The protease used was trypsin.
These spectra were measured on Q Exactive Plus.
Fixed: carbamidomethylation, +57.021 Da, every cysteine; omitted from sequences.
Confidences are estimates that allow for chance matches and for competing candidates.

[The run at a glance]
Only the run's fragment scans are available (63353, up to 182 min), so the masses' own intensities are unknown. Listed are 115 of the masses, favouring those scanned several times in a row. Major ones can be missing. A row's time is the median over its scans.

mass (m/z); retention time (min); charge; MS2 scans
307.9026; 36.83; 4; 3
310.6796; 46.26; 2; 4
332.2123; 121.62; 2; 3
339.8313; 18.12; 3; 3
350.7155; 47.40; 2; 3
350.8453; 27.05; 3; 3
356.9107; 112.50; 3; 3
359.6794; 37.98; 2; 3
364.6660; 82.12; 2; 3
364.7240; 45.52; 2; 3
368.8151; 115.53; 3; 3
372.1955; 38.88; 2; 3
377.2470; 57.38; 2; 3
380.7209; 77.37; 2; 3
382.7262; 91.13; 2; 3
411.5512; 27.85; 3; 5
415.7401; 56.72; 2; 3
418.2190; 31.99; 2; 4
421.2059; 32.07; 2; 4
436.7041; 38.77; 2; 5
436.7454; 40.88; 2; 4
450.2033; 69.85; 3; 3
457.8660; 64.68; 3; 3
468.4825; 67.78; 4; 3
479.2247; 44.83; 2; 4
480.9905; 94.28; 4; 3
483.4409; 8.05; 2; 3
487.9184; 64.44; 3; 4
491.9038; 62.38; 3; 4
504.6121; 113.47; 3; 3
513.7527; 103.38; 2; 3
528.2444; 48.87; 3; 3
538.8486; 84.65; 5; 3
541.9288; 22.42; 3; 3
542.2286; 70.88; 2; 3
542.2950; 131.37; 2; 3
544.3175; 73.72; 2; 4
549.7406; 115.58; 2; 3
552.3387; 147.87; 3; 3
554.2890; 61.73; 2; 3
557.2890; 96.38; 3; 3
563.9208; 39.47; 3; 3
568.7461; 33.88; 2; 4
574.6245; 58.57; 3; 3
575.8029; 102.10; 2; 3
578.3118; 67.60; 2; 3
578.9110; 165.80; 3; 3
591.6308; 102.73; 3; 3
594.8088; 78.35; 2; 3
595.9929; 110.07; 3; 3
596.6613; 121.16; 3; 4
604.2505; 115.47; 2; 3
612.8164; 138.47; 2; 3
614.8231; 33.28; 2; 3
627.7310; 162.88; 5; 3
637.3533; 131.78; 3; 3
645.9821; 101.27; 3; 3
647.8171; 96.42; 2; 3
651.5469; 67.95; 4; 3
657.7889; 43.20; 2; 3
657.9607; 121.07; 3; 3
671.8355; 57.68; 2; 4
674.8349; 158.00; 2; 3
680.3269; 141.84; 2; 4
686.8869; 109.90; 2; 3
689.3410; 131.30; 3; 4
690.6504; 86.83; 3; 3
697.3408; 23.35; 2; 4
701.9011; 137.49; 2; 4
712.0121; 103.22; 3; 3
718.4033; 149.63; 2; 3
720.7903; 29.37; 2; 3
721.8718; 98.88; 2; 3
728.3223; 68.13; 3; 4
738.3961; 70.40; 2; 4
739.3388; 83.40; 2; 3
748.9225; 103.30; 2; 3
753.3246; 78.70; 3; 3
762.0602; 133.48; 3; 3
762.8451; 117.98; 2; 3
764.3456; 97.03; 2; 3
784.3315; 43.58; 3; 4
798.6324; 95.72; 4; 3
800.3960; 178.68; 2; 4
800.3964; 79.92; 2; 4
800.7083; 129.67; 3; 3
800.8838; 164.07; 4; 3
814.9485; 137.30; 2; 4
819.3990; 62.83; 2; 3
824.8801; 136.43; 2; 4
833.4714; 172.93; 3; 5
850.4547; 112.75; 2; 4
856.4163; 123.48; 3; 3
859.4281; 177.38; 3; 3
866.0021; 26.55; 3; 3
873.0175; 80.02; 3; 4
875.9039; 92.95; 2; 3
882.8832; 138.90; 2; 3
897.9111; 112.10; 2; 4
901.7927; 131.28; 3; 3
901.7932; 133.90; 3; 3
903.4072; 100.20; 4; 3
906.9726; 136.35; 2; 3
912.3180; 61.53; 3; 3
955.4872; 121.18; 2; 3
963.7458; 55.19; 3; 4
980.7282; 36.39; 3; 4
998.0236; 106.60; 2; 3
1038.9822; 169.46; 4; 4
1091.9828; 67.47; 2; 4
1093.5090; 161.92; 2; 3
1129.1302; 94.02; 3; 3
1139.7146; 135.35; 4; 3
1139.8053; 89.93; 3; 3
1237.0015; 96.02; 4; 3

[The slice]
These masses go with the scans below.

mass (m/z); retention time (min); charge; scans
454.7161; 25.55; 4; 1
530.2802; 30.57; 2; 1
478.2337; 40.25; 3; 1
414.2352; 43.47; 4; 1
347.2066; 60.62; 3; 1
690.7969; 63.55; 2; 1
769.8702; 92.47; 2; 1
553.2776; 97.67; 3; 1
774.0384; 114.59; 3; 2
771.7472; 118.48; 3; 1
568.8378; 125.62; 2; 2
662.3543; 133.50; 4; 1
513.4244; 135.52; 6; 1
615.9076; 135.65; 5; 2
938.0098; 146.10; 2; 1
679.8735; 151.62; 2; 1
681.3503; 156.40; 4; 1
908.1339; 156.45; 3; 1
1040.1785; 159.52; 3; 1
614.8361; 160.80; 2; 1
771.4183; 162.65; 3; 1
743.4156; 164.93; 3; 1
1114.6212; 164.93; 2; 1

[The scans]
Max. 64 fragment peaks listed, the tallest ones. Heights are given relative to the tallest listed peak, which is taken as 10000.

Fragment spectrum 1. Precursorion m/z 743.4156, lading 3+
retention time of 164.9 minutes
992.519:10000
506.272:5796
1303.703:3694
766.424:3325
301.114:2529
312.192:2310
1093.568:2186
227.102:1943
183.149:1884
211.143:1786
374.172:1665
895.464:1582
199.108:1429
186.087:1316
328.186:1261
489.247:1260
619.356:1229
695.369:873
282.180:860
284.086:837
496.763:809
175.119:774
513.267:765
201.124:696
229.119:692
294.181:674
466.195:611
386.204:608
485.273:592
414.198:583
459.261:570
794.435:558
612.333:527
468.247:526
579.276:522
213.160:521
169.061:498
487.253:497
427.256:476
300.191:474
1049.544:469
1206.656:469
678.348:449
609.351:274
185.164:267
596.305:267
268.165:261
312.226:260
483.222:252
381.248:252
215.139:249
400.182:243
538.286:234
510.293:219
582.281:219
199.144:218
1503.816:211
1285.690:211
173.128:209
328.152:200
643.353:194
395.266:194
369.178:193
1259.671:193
Putative peptide: GQDLVVLSLPITPEFIPSFR 0.99
Fragment matches: [(169.061, "b2-17"), (173.128, "internal LS-28"), (175.119, "y1"), (183.149, "internal LP-28"), (185.164, "internal LV-28"), (186.087, "b2"), (199.108, "internal TP"), (199.144, "internal VV"), (201.124, "internal LS"), (211.143, "internal LP"), (213.160, "internal LV"), (215.139, "internal IT"), (227.102, "internal PE"), (229.119, "internal DL"), (282.180, "internal VLS-18"), (284.086, "b3-17"), (294.181, "internal PIT-18"), (300.191, "internal VLS"), (301.114, "b3"), (312.192, "internal PIT"), (312.226, "internal LVV"), (328.152, "internal TPE"), (328.186, "internal DLV"), (374.172, "internal PEF"), (386.204, "a4"), (414.198, "b4"), (427.256, "internal DLVV"), (485.273, "a5"), (487.253, "internal PEFI"), (489.247, "y4-17"), (496.763, "y8^2"), (506.272, "y4"), (513.267, "b5"), (538.286, "y9-18^2"), (612.333, "b6"), (619.356, "y5"), (643.353, "y11-18^2"), (766.424, "y6"), (794.435, "b8-18"), (895.464, "y7"), (992.519, "y8"), (1093.568, "y9"), (1206.656, "y10"), (1285.690, "y11-18"), (1303.703, "y11"), (1503.816, "y13")]

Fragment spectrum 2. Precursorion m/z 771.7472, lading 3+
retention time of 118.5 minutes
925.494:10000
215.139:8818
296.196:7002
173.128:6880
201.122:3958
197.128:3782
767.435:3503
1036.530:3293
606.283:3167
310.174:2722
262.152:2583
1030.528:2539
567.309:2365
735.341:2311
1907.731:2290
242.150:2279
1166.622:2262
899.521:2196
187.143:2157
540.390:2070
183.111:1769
Putative peptide: ITVVYAENGTVLQGTTVASVYK 0.90
Fragment matches: [(173.128, "internal TV-28"), (183.111, "internal TV-18"), (187.143, "a2"), (197.128, "b2-18"), (201.122, "internal TV"), (215.139, "b2"), (242.150, "internal LQ"), (296.196, "b3-18"), (310.174, "y2"), (567.309, "y5"), (767.435, "y7"), (925.494, "y9"), (1030.528, "b10-18"), (1036.530, "y10-17"), (1166.622, "y11")]

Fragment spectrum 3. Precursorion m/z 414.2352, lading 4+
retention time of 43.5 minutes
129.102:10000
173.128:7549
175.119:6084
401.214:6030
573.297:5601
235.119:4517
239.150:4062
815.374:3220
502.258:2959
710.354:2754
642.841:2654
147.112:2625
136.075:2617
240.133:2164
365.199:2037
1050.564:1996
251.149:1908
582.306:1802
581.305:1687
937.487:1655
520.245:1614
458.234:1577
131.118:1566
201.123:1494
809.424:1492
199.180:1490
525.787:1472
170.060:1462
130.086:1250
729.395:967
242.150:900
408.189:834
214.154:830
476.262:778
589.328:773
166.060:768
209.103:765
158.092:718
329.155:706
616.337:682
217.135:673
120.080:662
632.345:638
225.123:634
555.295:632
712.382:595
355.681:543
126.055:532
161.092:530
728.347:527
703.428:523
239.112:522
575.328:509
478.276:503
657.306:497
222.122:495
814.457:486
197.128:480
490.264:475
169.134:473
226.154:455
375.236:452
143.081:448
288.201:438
Putative peptide: IQKPHLQVHATPER 0.99
Fragment matches: [(158.092, "y1-17"), (175.119, "y1"), (214.154, "a2"), (225.123, "b2-17"), (242.150, "b2"), (355.681, "y6^2"), (401.214, "y3"), (476.262, "internal PHLQ"), (478.276, "internal HLQV"), (502.258, "y4"), (525.787, "y9^2"), (555.295, "y5-18"), (573.297, "y5"), (575.328, "internal PHLQV"), (642.841, "y11^2"), (710.354, "y6"), (712.382, "internal PHLQVH"), (809.424, "y7"), (937.487, "y8"), (1050.564, "y9")]

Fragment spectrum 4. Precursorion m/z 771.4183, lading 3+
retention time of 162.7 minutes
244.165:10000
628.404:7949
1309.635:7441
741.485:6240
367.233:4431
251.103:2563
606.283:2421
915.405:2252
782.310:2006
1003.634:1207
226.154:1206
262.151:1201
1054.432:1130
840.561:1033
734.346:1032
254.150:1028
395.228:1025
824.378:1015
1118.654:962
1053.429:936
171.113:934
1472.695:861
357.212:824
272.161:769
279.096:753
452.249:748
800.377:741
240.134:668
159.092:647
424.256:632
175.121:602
Putative peptide: (pyro)-QGLLGENEEKLDYVLGLTLPK 0.90
Fragment matches: [(171.113, "internal GL"), (226.154, "y2-18"), (244.165, "y2"), (251.103, "internal DY-28"), (254.150, "a3"), (272.161, "internal GLT"), (279.096, "internal DY"), (357.212, "internal KLD"), (367.233, "a4"), (395.228, "b4"), (424.256, "a5"), (452.249, "b5"), (628.404, "y6"), (741.485, "y7"), (824.378, "b8"), (840.561, "y8"), (1003.634, "y9"), (1118.654, "y10"), (1309.635, "b12"), (1472.695, "b13")]

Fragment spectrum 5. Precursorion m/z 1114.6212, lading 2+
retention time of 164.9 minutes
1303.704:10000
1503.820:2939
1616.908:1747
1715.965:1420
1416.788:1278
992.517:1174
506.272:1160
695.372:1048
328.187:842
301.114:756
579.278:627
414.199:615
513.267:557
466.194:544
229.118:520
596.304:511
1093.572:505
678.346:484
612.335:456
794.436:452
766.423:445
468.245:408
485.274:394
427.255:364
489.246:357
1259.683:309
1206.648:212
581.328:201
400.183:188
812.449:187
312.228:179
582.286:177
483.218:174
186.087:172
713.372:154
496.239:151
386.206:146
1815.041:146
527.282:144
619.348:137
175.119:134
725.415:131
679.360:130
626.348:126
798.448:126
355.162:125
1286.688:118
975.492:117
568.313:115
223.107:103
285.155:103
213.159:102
The same neutral mass as scan 1, at another charge and at about the same time. Recurring here: that scan's y4, y5, y6, y8, y9, y10, y11 and y13.
Putative peptide: GQDLVVLSLPITPEFIPSFR 0.99
Fragment matches: [(175.119, "y1"), (186.087, "b2"), (213.159, "internal LV"), (229.118, "internal DL"), (301.114, "b3"), (312.228, "internal LVV"), (328.187, "internal DLV"), (386.206, "a4"), (414.199, "b4"), (427.255, "internal DLVV"), (485.274, "a5"), (489.246, "y4-17"), (496.239, "b5-17"), (506.272, "y4"), (513.267, "b5"), (612.335, "b6"), (619.348, "y5"), (725.415, "b7"), (766.423, "y6"), (794.436, "b8-18"), (812.449, "b8"), (975.492, "y8-17"), (992.517, "y8"), (1093.572, "y9"), (1206.648, "y10"), (1286.688, "y11-17"), (1303.704, "y11"), (1416.788, "y12"), (1503.820, "y13"), (1616.908, "y14"), (1715.965, "y15"), (1815.041, "y16")]

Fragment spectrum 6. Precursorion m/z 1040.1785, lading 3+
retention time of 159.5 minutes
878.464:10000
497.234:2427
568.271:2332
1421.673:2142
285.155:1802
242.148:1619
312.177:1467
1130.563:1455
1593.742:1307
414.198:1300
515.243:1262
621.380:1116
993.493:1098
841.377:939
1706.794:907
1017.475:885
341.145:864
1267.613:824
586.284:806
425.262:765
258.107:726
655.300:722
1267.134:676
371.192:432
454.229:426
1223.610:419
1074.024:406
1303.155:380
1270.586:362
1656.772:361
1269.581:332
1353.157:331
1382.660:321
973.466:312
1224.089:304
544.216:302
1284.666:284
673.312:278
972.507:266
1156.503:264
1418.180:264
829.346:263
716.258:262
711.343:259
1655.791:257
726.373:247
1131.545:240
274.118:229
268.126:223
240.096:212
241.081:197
Putative peptide: (carb)-LQETASWLLAQQLGDGSFHDPCPVIHR 0.90
Fragment matches: [(240.096, "internal QE-18"), (242.148, "internal QL"), (258.107, "internal QE"), (268.126, "b2-17"), (274.118, "internal SW"), (285.155, "b2"), (312.177, "y2"), (414.198, "b3"), (425.262, "y3"), (497.234, "b4-18"), (515.243, "b4"), (568.271, "b5-18"), (586.284, "b5"), (621.380, "y5"), (655.300, "b6-18"), (673.312, "b6"), (711.343, "y12^2"), (841.377, "b7-18"), (878.464, "y7"), (973.466, "y17-17^2"), (993.493, "y8"), (1017.475, "y18^2"), (1074.024, "y19^2"), (1130.563, "y9"), (1223.610, "y21^2"), (1267.134, "y22^2"), (1267.613, "b11-17"), (1284.666, "b11"), (1353.157, "y24^2"), (1421.673, "y12"), (1593.742, "y14"), (1706.794, "y15")]

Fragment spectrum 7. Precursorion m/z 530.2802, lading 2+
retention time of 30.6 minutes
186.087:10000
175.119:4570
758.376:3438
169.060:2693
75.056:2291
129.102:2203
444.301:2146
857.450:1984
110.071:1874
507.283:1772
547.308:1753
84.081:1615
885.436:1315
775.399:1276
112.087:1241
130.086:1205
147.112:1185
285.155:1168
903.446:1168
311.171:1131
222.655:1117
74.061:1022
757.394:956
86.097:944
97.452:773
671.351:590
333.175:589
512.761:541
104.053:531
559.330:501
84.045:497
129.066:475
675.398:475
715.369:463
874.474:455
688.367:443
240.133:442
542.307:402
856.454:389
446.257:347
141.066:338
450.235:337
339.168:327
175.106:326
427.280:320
Putative peptide: GQVSEDLRR 0.99
Fragment matches: [(84.045, "imm(E-18)"), (86.097, "imm(L/I)"), (112.087, "imm(R-17)"), (169.060, "b2-17"), (175.119, "y1"), (186.087, "b2"), (285.155, "b3"), (427.280, "y3-17"), (444.301, "y3"), (542.307, "y4-17"), (559.330, "y4"), (671.351, "y5-17"), (688.367, "y5"), (757.394, "y6-18"), (758.376, "y6-17"), (775.399, "y6"), (856.454, "y7-18"), (857.450, "y7-17"), (874.474, "y7"), (885.436, "b8")]

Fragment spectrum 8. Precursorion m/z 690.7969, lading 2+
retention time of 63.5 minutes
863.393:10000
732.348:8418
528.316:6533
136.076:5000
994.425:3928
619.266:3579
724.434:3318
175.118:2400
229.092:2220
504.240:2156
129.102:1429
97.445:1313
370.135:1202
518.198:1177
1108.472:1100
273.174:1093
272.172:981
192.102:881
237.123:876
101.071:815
Putative peptide: ASNNMMLDEAER 0.99
Fragment matches: [(175.118, "y1"), (229.092, "internal NN"), (370.135, "b4-17"), (504.240, "y4"), (518.198, "b5"), (619.266, "y5"), (732.348, "y6"), (863.393, "y7"), (994.425, "y8"), (1108.472, "y9")]

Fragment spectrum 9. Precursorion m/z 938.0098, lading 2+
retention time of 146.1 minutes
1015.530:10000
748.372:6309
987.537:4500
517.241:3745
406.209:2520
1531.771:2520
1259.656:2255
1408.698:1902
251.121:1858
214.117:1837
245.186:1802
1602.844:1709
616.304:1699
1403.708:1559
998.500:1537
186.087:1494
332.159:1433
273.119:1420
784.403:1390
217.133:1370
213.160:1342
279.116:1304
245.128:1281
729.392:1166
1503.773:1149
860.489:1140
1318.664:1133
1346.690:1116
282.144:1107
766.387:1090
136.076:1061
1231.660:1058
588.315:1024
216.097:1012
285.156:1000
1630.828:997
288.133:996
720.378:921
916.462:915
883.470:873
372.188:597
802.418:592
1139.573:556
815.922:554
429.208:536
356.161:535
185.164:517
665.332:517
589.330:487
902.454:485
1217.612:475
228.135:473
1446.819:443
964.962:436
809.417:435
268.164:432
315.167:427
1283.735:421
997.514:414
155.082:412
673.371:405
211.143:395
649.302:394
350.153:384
Putative peptide: VNTNYRPGLPFSGQVLL 0.99
Fragment matches: [(136.076, "imm(Y)"), (155.082, "internal PG"), (185.164, "internal VL-28"), (186.087, "internal GQ"), (211.143, "internal LP"), (213.160, "internal VL"), (214.117, "b2"), (216.097, "internal NT"), (217.133, "internal PF-28"), (228.135, "internal QV"), (245.128, "internal PF"), (245.186, "y2"), (268.164, "internal PGL"), (273.119, "internal SGQ"), (285.156, "internal GQV"), (315.167, "b3"), (332.159, "internal PFS"), (372.188, "internal SGQV"), (429.208, "b4"), (517.241, "internal PFSGQ"), (665.332, "b12-17^2"), (720.378, "a6"), (748.372, "b6"), (766.387, "b14^2"), (815.922, "b15^2"), (860.489, "y8"), (902.454, "b8"), (987.537, "a9"), (997.514, "b9-18"), (998.500, "b9-17"), (1015.530, "b9"), (1231.660, "a11"), (1259.656, "b11"), (1283.735, "y12"), (1346.690, "b12"), (1403.708, "b13"), (1446.819, "y13"), (1503.773, "a14"), (1531.771, "b14"), (1602.844, "a15"), (1630.828, "b15")]

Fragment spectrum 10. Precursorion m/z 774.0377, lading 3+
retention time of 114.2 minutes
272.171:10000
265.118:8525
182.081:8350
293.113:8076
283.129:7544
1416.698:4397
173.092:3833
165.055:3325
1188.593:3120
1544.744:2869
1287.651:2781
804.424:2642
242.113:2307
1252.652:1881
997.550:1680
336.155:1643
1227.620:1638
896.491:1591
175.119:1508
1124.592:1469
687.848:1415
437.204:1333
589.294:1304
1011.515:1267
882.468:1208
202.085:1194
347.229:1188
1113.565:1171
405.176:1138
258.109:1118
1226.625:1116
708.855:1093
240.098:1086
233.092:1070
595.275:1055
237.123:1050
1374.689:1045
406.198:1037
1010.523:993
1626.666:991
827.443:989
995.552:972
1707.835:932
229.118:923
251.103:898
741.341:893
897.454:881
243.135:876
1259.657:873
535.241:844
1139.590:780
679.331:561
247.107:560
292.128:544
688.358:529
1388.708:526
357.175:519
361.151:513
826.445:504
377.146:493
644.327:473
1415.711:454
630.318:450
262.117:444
Putative peptide: YELELRPTGEVEQYSATATY 0.99
Fragment matches: [(173.092, "internal AT"), (182.081, "y1"), (229.118, "internal EV"), (233.092, "internal YS-18"), (240.098, "internal EQ-18"), (243.135, "internal EL"), (251.103, "internal YS"), (258.109, "internal EQ"), (265.118, "a2"), (283.129, "y2"), (292.128, "internal QY"), (293.113, "b2"), (336.155, "y3-18"), (357.175, "internal VEQ"), (406.198, "b3"), (437.204, "y4-18"), (535.241, "b4"), (595.275, "y6-18"), (630.318, "b5-18"), (644.327, "b11^2"), (708.855, "b12^2"), (804.424, "b6"), (1188.593, "b10"), (1259.657, "a11"), (1287.651, "b11"), (1388.708, "a12"), (1416.698, "b12"), (1544.744, "b13"), (1707.835, "b14")]

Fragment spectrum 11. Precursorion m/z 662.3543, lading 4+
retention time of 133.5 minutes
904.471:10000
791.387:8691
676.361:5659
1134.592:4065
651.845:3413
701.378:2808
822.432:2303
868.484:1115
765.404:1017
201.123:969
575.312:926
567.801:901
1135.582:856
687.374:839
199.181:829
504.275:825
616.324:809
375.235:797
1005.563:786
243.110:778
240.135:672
Putative peptide: RLEGELVAHEPAVQNVLDTAESLR 0.99
Fragment matches: [(201.123, "internal SL"), (243.110, "internal QN"), (375.235, "y3"), (504.275, "y4"), (567.801, "b10^2"), (575.312, "y5"), (616.324, "b11^2"), (651.845, "b12^2"), (676.361, "y6"), (701.378, "b13^2"), (765.404, "b14^2"), (791.387, "y7"), (822.432, "b15^2"), (868.484, "b8"), (904.471, "y8"), (1005.563, "b9"), (1134.592, "b10")]

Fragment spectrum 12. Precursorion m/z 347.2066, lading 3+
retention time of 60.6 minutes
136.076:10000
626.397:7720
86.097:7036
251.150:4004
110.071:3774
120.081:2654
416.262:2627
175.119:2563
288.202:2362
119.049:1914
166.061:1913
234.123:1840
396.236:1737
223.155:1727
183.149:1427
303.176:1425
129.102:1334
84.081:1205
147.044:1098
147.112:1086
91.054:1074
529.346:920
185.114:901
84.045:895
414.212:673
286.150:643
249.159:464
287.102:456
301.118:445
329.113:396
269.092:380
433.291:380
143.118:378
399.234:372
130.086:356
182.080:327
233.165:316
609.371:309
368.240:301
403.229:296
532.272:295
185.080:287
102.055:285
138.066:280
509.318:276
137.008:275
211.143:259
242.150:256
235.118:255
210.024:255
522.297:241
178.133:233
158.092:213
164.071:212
Putative peptide: YLHPILQR 0.99
Fragment matches: [(84.045, "imm(Q-17)"), (86.097, "imm(L/I)"), (110.071, "imm(H)"), (136.076, "imm(Y)"), (158.092, "y1-17"), (175.119, "y1"), (183.149, "internal PI-28"), (211.143, "internal PI"), (223.155, "internal LH-28"), (235.118, "internal HP"), (242.150, "internal LQ"), (249.159, "a2"), (251.150, "internal LH"), (286.150, "y2-17"), (303.176, "y2"), (399.234, "y3-17"), (414.212, "b3"), (416.262, "y3"), (529.346, "y4"), (609.371, "y5-17"), (626.397, "y5")]

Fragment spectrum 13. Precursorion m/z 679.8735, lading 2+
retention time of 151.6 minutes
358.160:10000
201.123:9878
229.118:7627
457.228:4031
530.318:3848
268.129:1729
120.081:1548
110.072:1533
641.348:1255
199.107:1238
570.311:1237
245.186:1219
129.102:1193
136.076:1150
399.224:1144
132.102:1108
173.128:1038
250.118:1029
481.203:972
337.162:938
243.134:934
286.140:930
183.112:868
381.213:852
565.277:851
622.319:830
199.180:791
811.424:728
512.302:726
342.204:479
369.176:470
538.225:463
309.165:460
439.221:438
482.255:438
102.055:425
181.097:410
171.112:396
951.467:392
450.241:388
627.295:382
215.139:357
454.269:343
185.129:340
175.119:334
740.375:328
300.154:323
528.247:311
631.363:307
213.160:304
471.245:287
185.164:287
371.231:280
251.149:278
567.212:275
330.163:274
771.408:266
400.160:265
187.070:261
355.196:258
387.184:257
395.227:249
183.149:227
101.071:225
Putative peptide: DLEVIASTPTSLL 0.99
Fragment matches: [(102.055, "imm(E)"), (132.102, "y1"), (171.112, "internal TP-28"), (181.097, "internal TP-18"), (185.129, "internal IA"), (185.164, "internal VI-28"), (199.107, "internal TP"), (201.123, "a2"), (213.160, "internal VI"), (215.139, "internal LE-28"), (229.118, "b2"), (243.134, "internal LE"), (245.186, "y2"), (268.129, "internal STP-18"), (286.140, "internal STP"), (300.154, "internal TPT"), (330.163, "a3"), (342.204, "internal LEV"), (358.160, "b3"), (371.231, "internal VIAS"), (387.184, "internal STPT"), (399.224, "internal PTSL"), (439.221, "b4-18"), (457.228, "b4"), (512.302, "y5-18"), (530.318, "y5"), (570.311, "b5"), (631.363, "y6"), (641.348, "b6"), (811.424, "b8-18")]

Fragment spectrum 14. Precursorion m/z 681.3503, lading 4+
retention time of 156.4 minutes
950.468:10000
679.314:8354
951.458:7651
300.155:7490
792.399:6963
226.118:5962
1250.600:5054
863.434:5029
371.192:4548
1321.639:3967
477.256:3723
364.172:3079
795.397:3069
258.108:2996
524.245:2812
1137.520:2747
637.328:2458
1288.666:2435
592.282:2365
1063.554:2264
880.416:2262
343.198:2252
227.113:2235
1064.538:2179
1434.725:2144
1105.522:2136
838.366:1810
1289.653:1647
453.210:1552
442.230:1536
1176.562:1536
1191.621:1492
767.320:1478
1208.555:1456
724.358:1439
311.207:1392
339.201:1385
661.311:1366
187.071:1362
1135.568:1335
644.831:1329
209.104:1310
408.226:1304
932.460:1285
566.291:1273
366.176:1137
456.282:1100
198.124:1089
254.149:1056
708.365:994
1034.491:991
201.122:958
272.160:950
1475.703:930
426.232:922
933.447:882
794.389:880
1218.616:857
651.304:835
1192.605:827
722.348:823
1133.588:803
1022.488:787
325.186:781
Putative peptide: IADALASAAGHLDDLPGALSALSDLHAH 0.99
Fragment matches: [(187.071, "internal AD"), (201.122, "internal LS"), (209.104, "y2-18"), (226.118, "internal PGA"), (227.113, "y2"), (258.108, "internal ADA"), (272.160, "a3"), (300.155, "b3"), (339.201, "internal LPGA"), (343.198, "a4"), (364.172, "y3"), (366.176, "internal HLD"), (371.192, "b4"), (426.232, "internal PGALS"), (453.210, "internal SDLH"), (477.256, "y4"), (592.282, "y5"), (644.831, "y13^2"), (679.314, "y6"), (792.399, "y7"), (863.434, "y8"), (932.460, "y9-18"), (950.468, "y9"), (1063.554, "y10"), (1191.621, "y12"), (1288.666, "y13"), (1321.639, "b14"), (1434.725, "b15")]

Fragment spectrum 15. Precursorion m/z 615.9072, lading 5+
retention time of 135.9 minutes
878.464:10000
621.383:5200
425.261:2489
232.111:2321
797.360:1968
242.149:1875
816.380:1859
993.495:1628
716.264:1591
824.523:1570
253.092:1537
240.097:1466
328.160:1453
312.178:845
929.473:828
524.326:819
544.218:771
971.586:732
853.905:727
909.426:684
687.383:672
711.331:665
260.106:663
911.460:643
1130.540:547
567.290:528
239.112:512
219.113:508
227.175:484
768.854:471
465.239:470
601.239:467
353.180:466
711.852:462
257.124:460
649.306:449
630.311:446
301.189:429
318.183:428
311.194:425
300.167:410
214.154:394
Compared with scan 6, this peptide measures about 43.01 Da lighter. The peaks in common include scan 6's y2, y3, y5, y7, y8, y9 and y12^2. Shifted by that mass: scan 6's b2 to 242.149, b6 to 630.311.
Putative peptide: LQETASWLLAQQLGDGSFHDPCPVIHR 0.99
Fragment matches: [(214.154, "a2"), (227.175, "internal LL"), (242.149, "b2"), (253.092, "internal HD"), (257.124, "internal QQ"), (311.194, "y5^2"), (312.178, "y2"), (328.160, "internal AQQ"), (353.180, "b3-18"), (425.261, "y3"), (524.326, "y4"), (621.383, "y5"), (630.311, "b6"), (711.331, "y12^2"), (768.854, "y13^2"), (797.360, "y14^2"), (816.380, "b7"), (853.905, "y15^2"), (878.464, "y7"), (909.426, "y16-17^2"), (911.460, "b8-18"), (929.473, "b8"), (993.495, "y8"), (1130.540, "y9")]

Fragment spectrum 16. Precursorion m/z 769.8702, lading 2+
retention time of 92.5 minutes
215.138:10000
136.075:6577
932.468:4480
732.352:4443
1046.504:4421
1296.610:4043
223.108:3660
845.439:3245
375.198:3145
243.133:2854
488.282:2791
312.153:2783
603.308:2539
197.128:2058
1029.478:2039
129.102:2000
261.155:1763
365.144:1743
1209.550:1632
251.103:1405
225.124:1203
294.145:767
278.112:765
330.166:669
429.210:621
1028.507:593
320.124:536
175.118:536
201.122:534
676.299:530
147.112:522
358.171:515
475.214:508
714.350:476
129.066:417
Putative peptide: ELSYNSLEDLNNK 0.99
Fragment matches: [(129.102, "y1-18"), (136.075, "imm(Y)"), (147.112, "y1"), (201.122, "internal LS"), (215.138, "a2"), (223.108, "internal SY-28"), (225.124, "b2-18"), (243.133, "b2"), (251.103, "internal SY"), (261.155, "y2"), (278.112, "internal YN"), (312.153, "b3-18"), (330.166, "b3"), (358.171, "y3-17"), (365.144, "internal SYN"), (375.198, "y3"), (475.214, "b4-18"), (488.282, "y4"), (603.308, "y5"), (676.299, "b6-18"), (732.352, "y6"), (845.439, "y7"), (932.468, "y8"), (1028.507, "y9-18"), (1029.478, "y9-17"), (1046.504, "y9"), (1296.610, "y11")]

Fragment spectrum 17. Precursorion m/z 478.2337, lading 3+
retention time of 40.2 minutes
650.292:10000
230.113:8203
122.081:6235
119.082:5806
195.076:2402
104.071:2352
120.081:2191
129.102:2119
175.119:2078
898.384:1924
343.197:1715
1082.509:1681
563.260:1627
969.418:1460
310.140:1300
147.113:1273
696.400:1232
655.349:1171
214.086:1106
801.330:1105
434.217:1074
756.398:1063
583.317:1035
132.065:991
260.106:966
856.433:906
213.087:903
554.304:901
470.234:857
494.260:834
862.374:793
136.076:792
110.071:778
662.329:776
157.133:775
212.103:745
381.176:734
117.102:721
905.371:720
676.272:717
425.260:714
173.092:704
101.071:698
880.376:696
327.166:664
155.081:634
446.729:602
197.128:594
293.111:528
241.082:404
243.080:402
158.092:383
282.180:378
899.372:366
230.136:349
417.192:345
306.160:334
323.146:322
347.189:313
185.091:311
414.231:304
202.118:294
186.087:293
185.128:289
Putative peptide: none found

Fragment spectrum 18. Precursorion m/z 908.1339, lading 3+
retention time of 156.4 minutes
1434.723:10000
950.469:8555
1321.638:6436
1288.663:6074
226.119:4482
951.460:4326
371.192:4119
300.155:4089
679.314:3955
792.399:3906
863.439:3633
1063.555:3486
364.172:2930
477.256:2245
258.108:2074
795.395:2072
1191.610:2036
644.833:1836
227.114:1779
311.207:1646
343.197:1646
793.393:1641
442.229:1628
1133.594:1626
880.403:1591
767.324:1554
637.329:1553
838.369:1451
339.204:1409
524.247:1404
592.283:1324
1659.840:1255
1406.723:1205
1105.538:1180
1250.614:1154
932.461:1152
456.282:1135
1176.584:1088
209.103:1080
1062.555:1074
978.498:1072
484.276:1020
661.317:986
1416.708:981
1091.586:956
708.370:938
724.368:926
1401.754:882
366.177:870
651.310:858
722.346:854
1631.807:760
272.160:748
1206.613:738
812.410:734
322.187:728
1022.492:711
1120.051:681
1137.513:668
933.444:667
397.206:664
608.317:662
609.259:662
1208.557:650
Same neutral mass as scan 14, at another charge and at about the same time. Shared peaks include scan 14's y6, y7, y8, y9, y10, y12, y13 and y13^2.
Putative peptide: IADALASAAGHLDDLPGALSALSDLHAH 0.99
Fragment matches: [(209.103, "y2-18"), (226.119, "internal PGA"), (227.114, "y2"), (258.108, "internal ADA"), (272.160, "a3"), (300.155, "b3"), (322.187, "internal LHA"), (339.204, "internal LPGA"), (343.197, "a4"), (364.172, "y3"), (366.177, "internal HLD"), (371.192, "b4"), (456.282, "a5"), (477.256, "y4"), (484.276, "b5"), (592.283, "y5"), (644.833, "y13^2"), (661.317, "b14^2"), (679.314, "y6"), (792.399, "y7"), (863.439, "y8"), (932.461, "y9-18"), (950.469, "y9"), (978.498, "b11"), (1063.555, "y10"), (1091.586, "b12"), (1120.051, "y23^2"), (1191.610, "y12"), (1206.613, "b13"), (1288.663, "y13"), (1321.638, "b14"), (1401.754, "y14"), (1406.723, "a15"), (1416.708, "b15-18"), (1434.723, "b15"), (1631.807, "y16"), (1659.840, "b18")]

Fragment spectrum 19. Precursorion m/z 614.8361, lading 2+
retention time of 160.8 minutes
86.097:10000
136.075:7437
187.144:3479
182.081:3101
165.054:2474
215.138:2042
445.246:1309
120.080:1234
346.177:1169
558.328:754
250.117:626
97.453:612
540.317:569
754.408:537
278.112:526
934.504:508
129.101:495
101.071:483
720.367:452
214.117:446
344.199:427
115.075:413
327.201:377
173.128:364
Putative peptide: TLMVLVNYIY 0.99
Fragment matches: [(86.097, "imm(L/I)"), (136.075, "imm(Y)"), (182.081, "y1"), (187.144, "a2"), (214.117, "internal VN"), (215.138, "b2"), (250.117, "internal NY-28"), (278.112, "internal NY"), (327.201, "internal LVN"), (344.199, "internal LMV"), (346.177, "b3"), (445.246, "b4"), (540.317, "b5-18"), (558.328, "b5"), (754.408, "b7-17"), (934.504, "b8")]

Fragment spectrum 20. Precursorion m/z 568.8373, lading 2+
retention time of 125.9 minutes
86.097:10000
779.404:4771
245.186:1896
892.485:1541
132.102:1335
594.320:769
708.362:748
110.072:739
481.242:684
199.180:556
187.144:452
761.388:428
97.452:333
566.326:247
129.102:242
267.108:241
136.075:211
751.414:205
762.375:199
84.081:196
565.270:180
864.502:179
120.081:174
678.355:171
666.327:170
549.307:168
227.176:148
Putative peptide: TLEHINAILL 0.99
Fragment matches: [(86.097, "imm(L/I)"), (110.072, "imm(H)"), (132.102, "y1"), (187.144, "a2"), (227.176, "y2-18"), (245.186, "y2"), (267.108, "internal EH"), (481.242, "b4"), (566.326, "a5"), (594.320, "b5"), (708.362, "b6"), (761.388, "b7-18"), (762.375, "b7-17"), (779.404, "b7"), (892.485, "b8")]

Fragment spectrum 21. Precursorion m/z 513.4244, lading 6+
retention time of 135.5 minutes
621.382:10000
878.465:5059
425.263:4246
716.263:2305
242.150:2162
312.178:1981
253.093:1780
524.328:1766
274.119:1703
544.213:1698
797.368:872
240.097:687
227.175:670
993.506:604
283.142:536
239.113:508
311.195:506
The same neutral mass as scan 15, at another charge and at about the same time. Recurring here: scan 15's y2, y3, y4, y5, y5^2, y7, y8 and y14^2.
Putative peptide: LQETASWLLAQQLGDGSFHDPCPVIHR 0.90
Fragment matches: [(227.175, "internal LL"), (242.150, "b2"), (253.093, "internal HD"), (274.119, "internal SW"), (311.195, "y5^2"), (312.178, "y2"), (425.263, "y3"), (524.328, "y4"), (621.382, "y5"), (797.368, "y14^2"), (878.465, "y7"), (993.506, "y8")]

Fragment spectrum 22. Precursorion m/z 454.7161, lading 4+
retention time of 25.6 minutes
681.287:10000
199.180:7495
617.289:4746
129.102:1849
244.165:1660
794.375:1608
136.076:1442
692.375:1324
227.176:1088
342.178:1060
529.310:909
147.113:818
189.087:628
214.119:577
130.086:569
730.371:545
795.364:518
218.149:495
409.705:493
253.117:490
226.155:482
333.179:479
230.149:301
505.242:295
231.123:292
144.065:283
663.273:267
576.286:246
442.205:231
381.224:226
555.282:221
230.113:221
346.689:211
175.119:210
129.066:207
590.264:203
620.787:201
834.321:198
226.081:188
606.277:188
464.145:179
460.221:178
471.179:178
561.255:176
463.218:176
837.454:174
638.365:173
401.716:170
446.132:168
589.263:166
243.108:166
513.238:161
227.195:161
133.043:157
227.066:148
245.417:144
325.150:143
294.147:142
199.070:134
Putative peptide: VNQYANECAQEKHPK 0.99
Fragment matches: [(129.102, "y1-18"), (130.086, "y1-17"), (133.043, "imm(C(cam))"), (136.076, "imm(Y)"), (147.113, "y1"), (214.119, "b2"), (226.155, "y2-18"), (244.165, "y2"), (325.150, "b3-17"), (342.178, "b3"), (381.224, "y3"), (505.242, "b4"), (576.286, "b5"), (620.787, "y10^2"), (638.365, "y5"), (837.454, "y7")]

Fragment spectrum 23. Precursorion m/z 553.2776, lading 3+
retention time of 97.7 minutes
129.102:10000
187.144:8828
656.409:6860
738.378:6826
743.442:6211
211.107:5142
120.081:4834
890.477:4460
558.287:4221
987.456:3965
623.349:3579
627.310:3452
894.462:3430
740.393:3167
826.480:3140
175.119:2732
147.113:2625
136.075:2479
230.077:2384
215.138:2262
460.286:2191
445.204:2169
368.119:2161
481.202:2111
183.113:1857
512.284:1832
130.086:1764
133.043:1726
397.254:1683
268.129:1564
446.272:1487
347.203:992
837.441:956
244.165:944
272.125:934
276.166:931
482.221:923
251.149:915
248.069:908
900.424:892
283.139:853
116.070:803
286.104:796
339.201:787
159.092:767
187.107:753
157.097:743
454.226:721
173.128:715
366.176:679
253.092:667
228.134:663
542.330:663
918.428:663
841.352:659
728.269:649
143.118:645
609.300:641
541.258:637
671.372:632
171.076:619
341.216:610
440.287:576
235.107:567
Putative peptide: SKDNILSCIDDHIK 0.99
Fragment matches: [(129.102, "y1-18"), (130.086, "y1-17"), (133.043, "imm(C(cam))"), (147.113, "y1"), (341.216, "internal NIL"), (366.176, "internal DHI"), (368.119, "internal DDH"), (397.254, "y3"), (445.204, "b4"), (481.202, "internal IDDH"), (512.284, "y4"), (541.258, "b5-17"), (558.287, "b5"), (609.300, "y5-18"), (627.310, "y5"), (671.372, "b6"), (740.393, "y6"), (900.424, "y7"), (918.428, "b8"), (987.456, "y8")]

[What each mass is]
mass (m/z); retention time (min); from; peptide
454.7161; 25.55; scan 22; VNQYANECAQEKHPK
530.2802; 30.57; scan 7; GQVSEDLRR
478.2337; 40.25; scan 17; not assigned
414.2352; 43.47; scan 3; IQKPHLQVHATPER
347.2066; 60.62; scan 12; YLHPILQR
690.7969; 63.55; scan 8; ASNNMMLDEAER
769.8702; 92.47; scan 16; ELSYNSLEDLNNK
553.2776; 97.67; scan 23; SKDNILSCIDDHIK
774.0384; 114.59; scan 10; YELELRPTGEVEQYSATATY
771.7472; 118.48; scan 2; ITVVYAENGTVLQGTTVASVYK
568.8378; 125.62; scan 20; TLEHINAILL
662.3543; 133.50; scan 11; RLEGELVAHEPAVQNVLDTAESLR
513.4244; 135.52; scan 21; LQETASWLLAQQLGDGSFHDPCPVIHR
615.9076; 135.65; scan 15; LQETASWLLAQQLGDGSFHDPCPVIHR
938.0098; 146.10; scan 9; VNTNYRPGLPFSGQVLL
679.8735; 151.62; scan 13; DLEVIASTPTSLL
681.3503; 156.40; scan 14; IADALASAAGHLDDLPGALSALSDLHAH
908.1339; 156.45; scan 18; IADALASAAGHLDDLPGALSALSDLHAH
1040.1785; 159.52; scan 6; (carb)-LQETASWLLAQQLGDGSFHDPCPVIHR
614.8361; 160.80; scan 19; TLMVLVNYIY
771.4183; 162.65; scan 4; (pyro)-QGLLGENEEKLDYVLGLTLPK
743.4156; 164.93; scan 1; GQDLVVLSLPITPEFIPSFR
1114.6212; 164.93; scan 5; GQDLVVLSLPITPEFIPSFR